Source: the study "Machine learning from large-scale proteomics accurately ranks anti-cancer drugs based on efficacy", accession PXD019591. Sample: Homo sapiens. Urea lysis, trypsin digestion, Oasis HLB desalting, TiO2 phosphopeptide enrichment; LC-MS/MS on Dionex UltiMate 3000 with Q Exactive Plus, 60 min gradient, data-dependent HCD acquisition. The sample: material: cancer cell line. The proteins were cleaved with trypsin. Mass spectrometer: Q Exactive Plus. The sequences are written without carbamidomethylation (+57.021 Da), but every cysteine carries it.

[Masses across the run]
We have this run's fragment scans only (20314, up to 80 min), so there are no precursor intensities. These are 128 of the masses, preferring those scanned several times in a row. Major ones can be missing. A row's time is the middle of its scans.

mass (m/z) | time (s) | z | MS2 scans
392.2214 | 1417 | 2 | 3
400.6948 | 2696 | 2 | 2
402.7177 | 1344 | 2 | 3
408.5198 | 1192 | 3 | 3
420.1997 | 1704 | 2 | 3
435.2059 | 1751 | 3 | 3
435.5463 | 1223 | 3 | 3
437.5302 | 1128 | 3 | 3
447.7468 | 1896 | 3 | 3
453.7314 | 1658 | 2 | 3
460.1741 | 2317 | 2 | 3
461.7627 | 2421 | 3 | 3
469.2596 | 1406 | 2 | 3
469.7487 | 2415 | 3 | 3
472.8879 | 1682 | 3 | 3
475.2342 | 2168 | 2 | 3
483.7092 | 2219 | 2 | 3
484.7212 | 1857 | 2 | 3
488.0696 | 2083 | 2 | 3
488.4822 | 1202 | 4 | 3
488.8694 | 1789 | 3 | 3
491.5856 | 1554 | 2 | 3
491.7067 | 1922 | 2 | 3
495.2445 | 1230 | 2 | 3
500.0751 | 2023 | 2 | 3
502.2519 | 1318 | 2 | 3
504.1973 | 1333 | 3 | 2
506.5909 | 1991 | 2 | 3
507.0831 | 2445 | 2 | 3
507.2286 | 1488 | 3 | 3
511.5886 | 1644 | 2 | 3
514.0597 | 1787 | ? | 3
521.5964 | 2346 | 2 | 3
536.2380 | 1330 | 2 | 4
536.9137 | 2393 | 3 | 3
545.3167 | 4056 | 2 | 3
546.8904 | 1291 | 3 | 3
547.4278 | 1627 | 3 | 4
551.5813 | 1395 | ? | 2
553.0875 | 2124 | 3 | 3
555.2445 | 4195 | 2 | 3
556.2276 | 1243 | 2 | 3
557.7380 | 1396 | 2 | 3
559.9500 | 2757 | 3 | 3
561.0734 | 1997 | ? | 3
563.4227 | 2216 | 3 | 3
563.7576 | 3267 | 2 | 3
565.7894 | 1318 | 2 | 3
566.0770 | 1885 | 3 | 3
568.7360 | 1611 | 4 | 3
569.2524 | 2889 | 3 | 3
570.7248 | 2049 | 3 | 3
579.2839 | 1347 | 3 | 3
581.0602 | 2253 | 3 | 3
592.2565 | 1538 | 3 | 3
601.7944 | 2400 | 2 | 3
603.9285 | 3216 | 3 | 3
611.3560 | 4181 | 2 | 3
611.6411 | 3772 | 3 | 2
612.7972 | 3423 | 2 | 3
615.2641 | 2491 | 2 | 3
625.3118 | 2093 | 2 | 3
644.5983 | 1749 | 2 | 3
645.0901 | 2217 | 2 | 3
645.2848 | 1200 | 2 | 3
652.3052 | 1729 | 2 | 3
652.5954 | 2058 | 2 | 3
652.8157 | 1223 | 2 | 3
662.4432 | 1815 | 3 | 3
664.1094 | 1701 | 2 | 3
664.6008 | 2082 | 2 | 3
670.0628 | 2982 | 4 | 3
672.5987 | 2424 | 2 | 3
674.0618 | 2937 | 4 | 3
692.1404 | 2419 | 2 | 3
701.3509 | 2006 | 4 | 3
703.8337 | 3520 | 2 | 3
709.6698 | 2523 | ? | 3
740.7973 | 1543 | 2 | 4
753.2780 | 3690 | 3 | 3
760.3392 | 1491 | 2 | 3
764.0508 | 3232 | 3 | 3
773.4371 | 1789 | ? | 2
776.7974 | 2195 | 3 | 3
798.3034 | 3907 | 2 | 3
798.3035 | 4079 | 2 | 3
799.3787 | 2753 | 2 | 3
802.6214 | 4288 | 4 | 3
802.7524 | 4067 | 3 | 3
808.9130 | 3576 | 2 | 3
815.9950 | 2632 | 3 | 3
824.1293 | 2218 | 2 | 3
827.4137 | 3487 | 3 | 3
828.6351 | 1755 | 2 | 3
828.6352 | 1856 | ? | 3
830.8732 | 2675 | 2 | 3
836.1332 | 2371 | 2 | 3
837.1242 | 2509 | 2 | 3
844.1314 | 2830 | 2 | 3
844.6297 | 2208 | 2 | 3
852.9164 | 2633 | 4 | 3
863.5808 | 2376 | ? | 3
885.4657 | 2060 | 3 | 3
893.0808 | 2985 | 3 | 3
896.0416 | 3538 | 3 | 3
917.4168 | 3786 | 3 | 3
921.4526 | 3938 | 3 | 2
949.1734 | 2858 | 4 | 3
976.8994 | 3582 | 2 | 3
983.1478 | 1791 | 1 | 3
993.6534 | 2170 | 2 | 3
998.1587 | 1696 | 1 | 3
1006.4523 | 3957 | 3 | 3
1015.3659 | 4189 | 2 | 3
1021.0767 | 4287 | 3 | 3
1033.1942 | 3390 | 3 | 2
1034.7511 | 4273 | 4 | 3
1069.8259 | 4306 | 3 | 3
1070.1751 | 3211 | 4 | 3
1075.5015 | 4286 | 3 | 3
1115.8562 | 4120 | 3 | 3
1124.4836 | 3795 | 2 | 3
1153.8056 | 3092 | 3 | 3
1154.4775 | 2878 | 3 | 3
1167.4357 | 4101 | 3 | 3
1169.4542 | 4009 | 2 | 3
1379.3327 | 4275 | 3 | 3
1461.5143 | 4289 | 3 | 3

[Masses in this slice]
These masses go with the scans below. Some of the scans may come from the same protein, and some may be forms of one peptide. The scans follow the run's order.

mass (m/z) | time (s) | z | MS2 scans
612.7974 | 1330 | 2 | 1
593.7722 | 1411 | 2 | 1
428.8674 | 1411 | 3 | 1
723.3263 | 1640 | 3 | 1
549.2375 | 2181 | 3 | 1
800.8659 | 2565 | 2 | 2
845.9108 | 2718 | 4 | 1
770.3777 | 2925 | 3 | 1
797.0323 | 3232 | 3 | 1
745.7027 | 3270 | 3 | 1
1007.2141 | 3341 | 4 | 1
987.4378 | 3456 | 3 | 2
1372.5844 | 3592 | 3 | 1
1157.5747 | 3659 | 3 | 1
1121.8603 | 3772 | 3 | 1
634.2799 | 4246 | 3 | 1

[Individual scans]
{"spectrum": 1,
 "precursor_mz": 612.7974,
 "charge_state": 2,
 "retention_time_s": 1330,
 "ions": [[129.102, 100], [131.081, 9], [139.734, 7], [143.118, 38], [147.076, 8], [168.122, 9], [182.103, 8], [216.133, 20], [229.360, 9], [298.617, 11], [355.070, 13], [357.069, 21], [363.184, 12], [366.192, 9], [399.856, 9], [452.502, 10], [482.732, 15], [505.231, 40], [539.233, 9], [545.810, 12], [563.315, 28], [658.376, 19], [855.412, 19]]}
Sequences that fit:
1. SKPSS[Phospho]PVVSEK: possible
2. SKPS[Phospho]SPVVSEK: unlikely
These differ only in where the modification sits.
Source protein: SAM and SH3 domain-containing protein 3 (SASH3, O75995)
Fragment assignments under the best match: y1-H2O at 129.102; y9++ at 505.231; b2 at 216.133; y6 at 658.376; y3 at 363.184

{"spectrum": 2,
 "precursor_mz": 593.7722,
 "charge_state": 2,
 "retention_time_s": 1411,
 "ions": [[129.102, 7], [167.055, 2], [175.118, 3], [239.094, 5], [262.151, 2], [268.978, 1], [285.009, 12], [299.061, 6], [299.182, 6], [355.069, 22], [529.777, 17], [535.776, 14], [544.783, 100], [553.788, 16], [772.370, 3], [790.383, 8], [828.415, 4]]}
Sequences that fit:
1. AARPSS[Phospho]FQSR: possible
2. AARPS[Phospho]SFQSR: possible
These differ only in where the modification sits.
Source protein: Opioid growth factor receptor (OGFR, Q9NZT2)
Fragment assignments under the best match: parent-H3PO4++ at 544.783; y7-H3PO4 at 790.383; b3 at 299.182; y1 at 175.118; y2 at 262.151

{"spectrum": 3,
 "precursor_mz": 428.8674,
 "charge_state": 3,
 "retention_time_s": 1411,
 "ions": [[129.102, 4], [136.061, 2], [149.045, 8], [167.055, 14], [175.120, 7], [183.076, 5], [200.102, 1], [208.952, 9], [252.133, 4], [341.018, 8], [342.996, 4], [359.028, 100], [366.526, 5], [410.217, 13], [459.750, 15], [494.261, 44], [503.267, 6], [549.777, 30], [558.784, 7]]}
Sequences that fit: no peptide assigned

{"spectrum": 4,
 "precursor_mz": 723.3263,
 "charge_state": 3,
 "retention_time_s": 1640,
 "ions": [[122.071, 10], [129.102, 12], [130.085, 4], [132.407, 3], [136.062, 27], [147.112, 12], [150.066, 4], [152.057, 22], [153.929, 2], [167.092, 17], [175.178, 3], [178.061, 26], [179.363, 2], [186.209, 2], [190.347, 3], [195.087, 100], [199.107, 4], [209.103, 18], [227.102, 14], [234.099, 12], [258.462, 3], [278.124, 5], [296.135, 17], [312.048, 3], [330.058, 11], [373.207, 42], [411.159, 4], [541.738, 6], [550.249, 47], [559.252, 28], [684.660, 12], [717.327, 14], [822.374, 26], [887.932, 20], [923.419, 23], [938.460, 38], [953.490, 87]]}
Sequences that fit:
1. GHTDTEGRPPS[Phospho]PPPTSTPEK: likely
2. GHTDT[Phospho]EGRPPSPPPTSTPEK: unlikely
These differ only in where the modification sits.
Source protein: Heat shock factor protein 1 (HSF1, Q00613)
Fragment assignments under the best match: b2 at 195.087; y9 at 953.490; y3 at 373.207; y18-H3PO4++ at 938.460; b11-H3PO4++ at 559.252; y17-H3PO4++ at 887.932; a2 at 167.092; b3 at 296.135; parent-H2O+++ at 717.327; internal PE at 227.102; y1 at 147.112; y1-H2O at 129.102; b3-H2O at 278.124; y1-NH3 at 130.085; b4 at 411.159; internal PT at 199.107

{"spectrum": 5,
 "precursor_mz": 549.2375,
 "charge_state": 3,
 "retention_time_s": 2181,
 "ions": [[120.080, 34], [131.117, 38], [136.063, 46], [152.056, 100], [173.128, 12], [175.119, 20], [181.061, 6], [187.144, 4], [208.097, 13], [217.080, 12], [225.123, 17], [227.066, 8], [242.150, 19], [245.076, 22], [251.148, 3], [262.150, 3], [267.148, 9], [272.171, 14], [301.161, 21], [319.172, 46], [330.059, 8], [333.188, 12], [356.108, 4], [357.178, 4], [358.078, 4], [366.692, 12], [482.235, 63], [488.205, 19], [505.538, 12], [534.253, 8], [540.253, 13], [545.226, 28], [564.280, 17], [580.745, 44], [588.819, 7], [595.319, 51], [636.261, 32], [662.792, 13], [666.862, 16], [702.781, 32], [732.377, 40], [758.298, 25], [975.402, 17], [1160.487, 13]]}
Sequences that fit:
1. LQDEANY[Phospho]HLYGSR: confident
Source protein: Receptor-interacting serine/threonine-protein kinase 1 (RIPK1, Q13546)
Fragment assignments: y4 at 482.235; y5 at 595.319; y3 at 319.172; y9++ at 580.745; y6 at 732.377; y10-H2O++ at 636.261; y11++ at 702.781; y8++ at 545.226; y12-NH3++ at 758.298; internal DE at 245.076; y3-H2O at 301.161; y1 at 175.119; b2 at 242.150; y7++ at 488.205; b2-NH3 at 225.123; y7 at 975.402; y9 at 1160.487; internal DE-CO at 217.080; y6++ at 366.692; internal DE-H2O at 227.066; internal NY[Phospho] at 358.078; b3 at 357.178; y2 at 262.150; internal HL at 251.148

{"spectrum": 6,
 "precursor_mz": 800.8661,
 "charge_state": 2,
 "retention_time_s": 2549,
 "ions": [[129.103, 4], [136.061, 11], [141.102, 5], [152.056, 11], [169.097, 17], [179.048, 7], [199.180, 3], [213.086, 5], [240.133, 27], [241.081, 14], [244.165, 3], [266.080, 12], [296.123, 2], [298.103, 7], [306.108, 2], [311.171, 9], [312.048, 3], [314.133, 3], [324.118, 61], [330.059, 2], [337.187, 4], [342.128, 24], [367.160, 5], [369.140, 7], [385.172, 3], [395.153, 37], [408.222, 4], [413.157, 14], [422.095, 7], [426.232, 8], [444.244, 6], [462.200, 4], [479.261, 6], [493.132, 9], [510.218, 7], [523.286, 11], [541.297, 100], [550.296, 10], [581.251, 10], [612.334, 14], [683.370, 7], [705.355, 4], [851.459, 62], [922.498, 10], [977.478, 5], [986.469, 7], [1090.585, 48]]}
Sequences that fit:
1. [Acetyl]-S[Phospho]ETAPAAPAAAPPAEK: probable
Source protein: Histone H1.2 (H1-2, P16403)
Fragment assignments: y5 at 541.297; y9 at 851.459; y12 at 1090.585; internal APA at 240.133; b3-H3PO4 at 342.128; internal AP at 169.097; y6 at 612.334; b2-H3PO4 at 241.081; y5-H2O at 523.286; y10 at 922.498; b6-H3PO4 at 581.251; b4-H2O at 493.132; internal APAA at 311.171; y9++ at 426.232; y7 at 683.370; b5-H3PO4 at 510.218; b3-H2O at 422.095; internal PAAPAA at 479.261; y4 at 444.244; internal AP-CO at 141.102; y1-H2O at 129.103; internal PAAPA at 408.222; internal PAAP at 337.187

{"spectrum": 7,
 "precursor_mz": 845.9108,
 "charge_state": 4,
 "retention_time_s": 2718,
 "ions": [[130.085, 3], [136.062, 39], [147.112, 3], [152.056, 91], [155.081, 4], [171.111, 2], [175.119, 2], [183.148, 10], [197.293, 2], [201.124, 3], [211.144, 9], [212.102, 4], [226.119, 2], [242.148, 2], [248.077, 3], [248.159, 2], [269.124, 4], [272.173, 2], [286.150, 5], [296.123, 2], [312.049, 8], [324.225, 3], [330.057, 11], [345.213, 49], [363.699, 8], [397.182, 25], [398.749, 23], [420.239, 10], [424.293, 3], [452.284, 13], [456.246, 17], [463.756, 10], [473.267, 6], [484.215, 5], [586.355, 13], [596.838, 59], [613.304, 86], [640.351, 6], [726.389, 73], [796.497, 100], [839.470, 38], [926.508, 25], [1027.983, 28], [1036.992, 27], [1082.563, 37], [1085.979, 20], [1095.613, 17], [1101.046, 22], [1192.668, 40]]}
Sequences that fit:
1. RGAAAADLLSSS[Phospho]PESQHGGTQSPGGGQPLLQPTK: likely
2. RGAAAADLLSS[Phospho]SPESQHGGTQSPGGGQPLLQPTK: unlikely
These differ only in where the modification sits.
Source protein: Tyrosine-protein phosphatase non-receptor type 23 (PTPN23, Q9H3S7), if the peptide is right
Fragment assignments under the best match: y7 at 796.497; b7 at 613.304; b8 at 726.389; y12++ at 596.838; y3 at 345.213; y12 at 1192.668; b9 at 839.470; b12-H3PO4 at 1082.563; internal PGGGQ at 397.182; b10 at 926.508; y7++ at 398.749; y22++ at 1101.046; b22-H2O++ at 1085.979; y4-NH3 at 456.246; y11 at 1095.613; internal QPLL at 452.284; y5 at 586.355; b9++ at 420.239; b10++ at 463.756; internal PL-CO at 183.148; internal PL at 211.144; b8++ at 363.699; y13++ at 640.351; y4 at 473.267; internal PGGG at 269.124; internal PGG at 212.102; internal PG at 155.081; internal LS at 201.124; internal PLL at 324.225; y1 at 147.112; y1-NH3 at 130.085; y2 at 248.159; internal LQ at 242.148; internal QP at 226.119

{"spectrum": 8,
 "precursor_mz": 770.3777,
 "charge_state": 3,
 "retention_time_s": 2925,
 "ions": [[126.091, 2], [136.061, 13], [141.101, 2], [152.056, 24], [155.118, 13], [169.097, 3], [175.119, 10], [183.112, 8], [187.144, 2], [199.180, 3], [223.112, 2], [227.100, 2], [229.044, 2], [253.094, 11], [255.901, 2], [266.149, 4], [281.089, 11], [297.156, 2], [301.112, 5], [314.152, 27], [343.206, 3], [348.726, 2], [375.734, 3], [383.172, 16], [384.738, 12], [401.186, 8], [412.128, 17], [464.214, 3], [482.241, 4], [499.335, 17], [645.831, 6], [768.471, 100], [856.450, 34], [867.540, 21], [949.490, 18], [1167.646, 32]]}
Sequences that fit:
1. S[Phospho]LMSVSGAETVNGEVPATPVKR: probable
Source protein: RELT-like protein 1 (RELL1, Q8IUW5)
Fragment assignments: y7 at 768.471; y17++ at 856.450; y11 at 1167.646; b3-H3PO4 at 314.152; y8 at 867.540; y4 at 499.335; b3 at 412.128; y7++ at 384.738; a2 at 253.094; b2 at 281.089; y1 at 175.119; b4-H3PO4 at 401.186; b2-H3PO4 at 183.112; internal NGE at 301.112; internal PA at 169.097; y7-H2O++ at 375.734; internal PA-CO at 141.101

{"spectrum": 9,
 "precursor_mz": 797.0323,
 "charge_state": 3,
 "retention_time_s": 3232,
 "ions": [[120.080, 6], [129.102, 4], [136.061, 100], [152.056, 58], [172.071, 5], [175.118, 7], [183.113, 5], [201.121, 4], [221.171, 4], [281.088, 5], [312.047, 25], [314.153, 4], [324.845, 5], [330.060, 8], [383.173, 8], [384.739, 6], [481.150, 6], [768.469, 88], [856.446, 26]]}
Against scan 8, this peptide measures about 79.96 Da heavier. Recurring here: scan 8's b2, y1, y7, y7++ and y17++.
Sequences that fit:
1. S[Phospho]LMS[Phospho]VSGAETVNGEVPATPVKR: probable
Source protein: RELT-like protein 1 (RELL1, Q8IUW5)
Fragment assignments: y7 at 768.469; y17++ at 856.446; y1 at 175.118; y7++ at 384.739; b4-H3PO4 at 481.150; b2 at 281.088; b2-H3PO4 at 183.113; b3-H3PO4 at 314.153

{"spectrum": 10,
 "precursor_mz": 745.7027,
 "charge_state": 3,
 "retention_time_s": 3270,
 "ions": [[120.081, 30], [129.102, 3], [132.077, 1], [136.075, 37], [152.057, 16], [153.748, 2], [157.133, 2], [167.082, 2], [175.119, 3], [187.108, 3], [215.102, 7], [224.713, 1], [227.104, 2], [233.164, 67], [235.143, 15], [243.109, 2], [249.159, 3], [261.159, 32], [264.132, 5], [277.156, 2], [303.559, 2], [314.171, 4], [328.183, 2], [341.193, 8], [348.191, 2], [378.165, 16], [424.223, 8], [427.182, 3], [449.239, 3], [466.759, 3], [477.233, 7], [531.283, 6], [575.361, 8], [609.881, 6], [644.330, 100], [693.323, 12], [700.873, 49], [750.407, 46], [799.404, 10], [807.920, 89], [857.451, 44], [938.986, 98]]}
Sequences that fit:
1. FIYVDVLPEEAVGHARPS[Phospho]R: confident
Source protein: SAM and SH3 domain-containing protein 3 (SASH3, O75995)
Fragment assignments: y12-H3PO4++ at 644.330; b17-NH3++ at 938.986; y15-H3PO4++ at 807.920; a2 at 233.164; y13-H3PO4++ at 700.873; y14-H3PO4++ at 750.407; y16-H3PO4++ at 857.451; imm Y at 136.075; b2 at 261.159; imm F at 120.081; internal YVD at 378.165; y12++ at 693.323; y14++ at 799.404; b3 at 424.223; y3-H3PO4 at 341.193; internal YVDV at 477.233; internal VD at 215.102; y10-H3PO4++ at 531.283; internal VDV at 314.171; internal IY-CO at 249.159; y1 at 175.119; internal VD-CO at 187.108; y9-H3PO4++ at 466.759; internal PEEA at 427.182; internal PE at 227.104; internal IY at 277.156

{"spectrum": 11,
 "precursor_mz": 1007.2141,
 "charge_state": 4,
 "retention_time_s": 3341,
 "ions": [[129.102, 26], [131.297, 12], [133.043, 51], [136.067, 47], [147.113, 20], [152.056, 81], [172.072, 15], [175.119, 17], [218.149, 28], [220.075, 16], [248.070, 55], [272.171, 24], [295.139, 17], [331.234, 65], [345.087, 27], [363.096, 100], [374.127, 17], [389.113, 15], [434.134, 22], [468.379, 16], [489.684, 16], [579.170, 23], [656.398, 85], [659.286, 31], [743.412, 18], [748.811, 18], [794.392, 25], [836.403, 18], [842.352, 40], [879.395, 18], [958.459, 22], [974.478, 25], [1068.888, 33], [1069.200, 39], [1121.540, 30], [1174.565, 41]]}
Sequences that fit:
1. CSDAAGYPHATHDLEGPPLDAYSIQGQHTIS[Phospho]PLDLAK: likely
2. CSDAAGYPHATHDLEGPPLDAYSIQGQHT[Phospho]ISPLDLAK: unlikely
These differ only in where the modification sits.
Source protein: Poly(rC)-binding protein 1 (PCBP1, Q15365), if the peptide is right
Fragment assignments under the best match: b3 at 363.096; y6 at 656.398; y3 at 331.234; b2 at 248.070; a1 at 133.043; internal PHATHD at 659.286; y2 at 218.149; b3-H2O at 345.087; y1-H2O at 129.102; b4 at 434.134; y1 at 147.113; b14++ at 748.811; a2 at 220.075

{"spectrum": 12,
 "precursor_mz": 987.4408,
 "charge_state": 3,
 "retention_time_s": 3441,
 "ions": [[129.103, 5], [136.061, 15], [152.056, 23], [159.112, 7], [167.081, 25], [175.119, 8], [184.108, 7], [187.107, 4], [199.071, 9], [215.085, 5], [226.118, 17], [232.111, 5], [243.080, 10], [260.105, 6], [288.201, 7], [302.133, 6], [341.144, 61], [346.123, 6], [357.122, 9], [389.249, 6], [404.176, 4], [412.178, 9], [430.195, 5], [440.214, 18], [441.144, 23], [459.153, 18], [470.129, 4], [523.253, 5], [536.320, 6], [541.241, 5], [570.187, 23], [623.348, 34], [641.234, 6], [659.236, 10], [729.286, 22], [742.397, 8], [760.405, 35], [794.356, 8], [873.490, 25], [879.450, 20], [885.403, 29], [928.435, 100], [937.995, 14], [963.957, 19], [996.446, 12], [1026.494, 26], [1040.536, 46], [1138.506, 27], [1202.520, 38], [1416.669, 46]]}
Sequences that fit:
1. QMDTEAAASEAPQDVTY[Phospho]AQLHSFTLR: likely
2. QMDTEAAASEAPQDVT[Phospho]YAQLHSFTLR: unlikely
These differ only in where the modification sits.
Source protein: Leukocyte immunoglobulin-like receptor subfamily B member 4 (LILRB4, Q8NHJ6)
Fragment assignments under the best match: y15++ at 928.435; internal PQD at 341.144; y11 at 1416.669; y6 at 760.405; y5 at 623.348; y7 at 873.490; b7-H2O at 729.286; y16++ at 963.957; b4-NH3 at 459.153; internal PQDV at 440.214; internal PQ at 226.118; b6-NH3 at 659.236; b2-NH3 at 243.080; b3-H2O at 357.122; y6-H2O at 742.397; y1 at 175.119; y2 at 288.201; y3 at 389.249; internal TEA at 302.133; b2 at 260.105; internal DTE at 346.123; y4 at 536.320; a2 at 232.111

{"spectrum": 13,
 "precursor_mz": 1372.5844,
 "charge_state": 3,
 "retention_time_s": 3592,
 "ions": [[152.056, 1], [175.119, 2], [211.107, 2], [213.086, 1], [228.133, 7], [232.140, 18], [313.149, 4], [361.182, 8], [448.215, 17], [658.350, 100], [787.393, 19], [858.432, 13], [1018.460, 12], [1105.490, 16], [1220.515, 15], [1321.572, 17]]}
Sequences that fit:
1. NLS[Phospho]PSQEEAGLEDGVSGEISDTELEQTDSCAEPLSEGR: possible
2. NLSPS[Phospho]QEEAGLEDGVSGEISDTELEQTDSCAEPLSEGR: unlikely
3. NLSPSQEEAGLEDGVSGEIS[Phospho]DTELEQTDSCAEPLSEGR: unlikely
4. NLSPSQEEAGLEDGVS[Phospho]GEISDTELEQTDSCAEPLSEGR: unlikely
These differ only in where the modification sits.
Source protein: Poly(A)-specific ribonuclease PARN (PARN, O95453)
Fragment assignments under the best match: y6 at 658.350; y7 at 787.393; y2 at 232.140; y12 at 1321.572; y4 at 448.215; y10 at 1105.490; y11 at 1220.515; y8 at 858.432; y9 at 1018.460; y3 at 361.182; b2 at 228.133; internal PSQ at 313.149; y1 at 175.119; b2-NH3 at 211.107

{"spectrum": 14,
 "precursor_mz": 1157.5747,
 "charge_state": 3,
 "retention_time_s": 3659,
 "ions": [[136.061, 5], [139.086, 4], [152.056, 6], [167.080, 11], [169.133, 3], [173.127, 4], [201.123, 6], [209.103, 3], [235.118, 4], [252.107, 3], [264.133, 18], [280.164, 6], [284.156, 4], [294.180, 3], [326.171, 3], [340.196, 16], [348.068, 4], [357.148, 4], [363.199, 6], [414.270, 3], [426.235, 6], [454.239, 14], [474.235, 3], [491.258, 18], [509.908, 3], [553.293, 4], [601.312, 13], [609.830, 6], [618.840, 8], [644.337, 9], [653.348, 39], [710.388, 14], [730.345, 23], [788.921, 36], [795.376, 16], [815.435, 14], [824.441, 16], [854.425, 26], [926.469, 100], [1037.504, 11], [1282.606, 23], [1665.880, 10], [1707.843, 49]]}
Sequences that fit:
1. S[Phospho]PPVQPHTPVTISLGTAPSLQNNQPVEFNHAI: probable
Source protein: Paired amphipathic helix protein Sin3a (SIN3A, Q96ST3)
Fragment assignments: y8 at 926.469; y15 at 1707.843; y15++ at 854.425; y11 at 1282.606; y6 at 730.345; b3-H3PO4 at 264.133; b5-H3PO4 at 491.258; y3 at 340.196; y4 at 454.239; y5 at 601.312; b2-H3PO4 at 167.080; y9-NH3 at 1037.504; b17-H3PO4 at 1665.880; b12-H3PO4++ at 618.840; internal PSLQ at 426.235; internal VT at 201.123; b4-H3PO4 at 363.199; internal PH at 235.118; internal VT-CO at 173.127; internal QNN at 357.148; internal PPV at 294.180; internal PVE at 326.171; internal NH at 252.107; internal HA at 209.103

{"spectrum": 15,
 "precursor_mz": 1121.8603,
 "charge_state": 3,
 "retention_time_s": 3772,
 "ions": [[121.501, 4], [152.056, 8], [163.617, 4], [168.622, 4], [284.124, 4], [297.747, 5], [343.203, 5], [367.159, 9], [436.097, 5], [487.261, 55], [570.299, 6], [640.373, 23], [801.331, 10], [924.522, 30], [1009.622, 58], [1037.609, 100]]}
Sequences that fit:
1. RVVLGDGVQLPPGDYSTT[Phospho]PGGTLFSTT[Phospho]PGGTR: unlikely
2. RVVLGDGVQLPPGDYSTTPGGTLFS[Phospho]TT[Phospho]PGGTR: unlikely
3. RVVLGDGVQLPPGDY[Phospho]STTPGGTLFSTT[Phospho]PGGTR: unlikely
4. RVVLGDGVQLPPGDYS[Phospho]TTPGGTLFSTT[Phospho]PGGTR: unlikely
These differ only in where the modification sits.
Source protein: Eukaryotic translation initiation factor 4E-binding protein 1 (EIF4EBP1, Q13541), if the peptide is right
Fragment assignments under the best match: b10 at 1037.609; a10 at 1009.622; y5 at 487.261; b9 at 924.522; b6 at 640.373; internal PPGD at 367.159; y6-H3PO4 at 570.299

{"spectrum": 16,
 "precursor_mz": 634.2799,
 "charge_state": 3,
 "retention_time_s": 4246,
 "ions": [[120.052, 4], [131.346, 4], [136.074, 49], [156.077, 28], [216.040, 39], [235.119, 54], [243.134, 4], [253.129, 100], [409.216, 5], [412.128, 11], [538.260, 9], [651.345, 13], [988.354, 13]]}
Sequences that fit:
1. NSFNNPAY[Phospho]YVLEGVPH: possible
2. NS[Phospho]FNNPAYYVLEGVPH: unlikely
3. NSFNNPAYY[Phospho]VLEGVPH: unlikely
These differ only in where the modification sits.
Source protein: Phosphatidylinositol 3,4,5-trisphosphate 5-phosphatase 2 (INPPL1, O15357)
Fragment assignments under the best match: y2 at 253.129; y2-H2O at 235.119; imm Y at 136.074; imm Y(ph) at 216.040; y1 at 156.077; b8 at 988.354; y6 at 651.345; internal PAY[Phospho] at 412.128; y5 at 538.260; y4 at 409.216; internal LE at 243.134

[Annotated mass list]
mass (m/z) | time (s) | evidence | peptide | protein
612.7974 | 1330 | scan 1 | SKPSS[Phospho]PVVSEK (site uncertain) | SASH3
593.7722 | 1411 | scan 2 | AARPSS[Phospho]FQSR (site uncertain) | OGFR
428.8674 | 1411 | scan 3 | unknown | -
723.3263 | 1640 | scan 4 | GHTDTEGRPPS[Phospho]PPPTSTPEK (site uncertain) | HSF1
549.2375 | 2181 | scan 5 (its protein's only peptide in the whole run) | LQDEANY[Phospho]HLYGSR | RIPK1 (rests on one peptide)
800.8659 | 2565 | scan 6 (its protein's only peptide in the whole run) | [Acetyl]-S[Phospho]ETAPAAPAAAPPAEK | H1-2 (rests on one peptide)
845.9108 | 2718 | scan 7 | RGAAAADLLSSS[Phospho]PESQHGGTQSPGGGQPLLQPTK (uncertain) | PTPN23, if the peptide is right
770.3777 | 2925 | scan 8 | S[Phospho]LMSVSGAETVNGEVPATPVKR | RELL1
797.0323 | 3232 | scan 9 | S[Phospho]LMS[Phospho]VSGAETVNGEVPATPVKR | RELL1
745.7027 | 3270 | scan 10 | FIYVDVLPEEAVGHARPS[Phospho]R | SASH3
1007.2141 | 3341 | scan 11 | CSDAAGYPHATHDLEGPPLDAYSIQGQHTIS[Phospho]PLDLAK (uncertain) | PCBP1, if the peptide is right
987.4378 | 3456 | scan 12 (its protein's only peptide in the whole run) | QMDTEAAASEAPQDVTY[Phospho]AQLHSFTLR (site uncertain) | LILRB4 (rests on one peptide)
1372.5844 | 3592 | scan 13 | NLS[Phospho]PSQEEAGLEDGVSGEISDTELEQTDSCAEPLSEGR (site uncertain) | PARN
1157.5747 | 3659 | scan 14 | S[Phospho]PPVQPHTPVTISLGTAPSLQNNQPVEFNHAI | SIN3A
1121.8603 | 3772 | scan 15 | RVVLGDGVQLPPGDYSTT[Phospho]PGGTLFSTT[Phospho]PGGTR (only a guess) | EIF4EBP1, if the peptide is right
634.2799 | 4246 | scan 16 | NSFNNPAY[Phospho]YVLEGVPH (site uncertain) | INPPL1

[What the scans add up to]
- Scans 1 and 10: 2 peptides of SAM and SH3 domain-containing protein 3 (SASH3, O75995). These scans cover residues 34-44 and 226-244 of its 380 residues.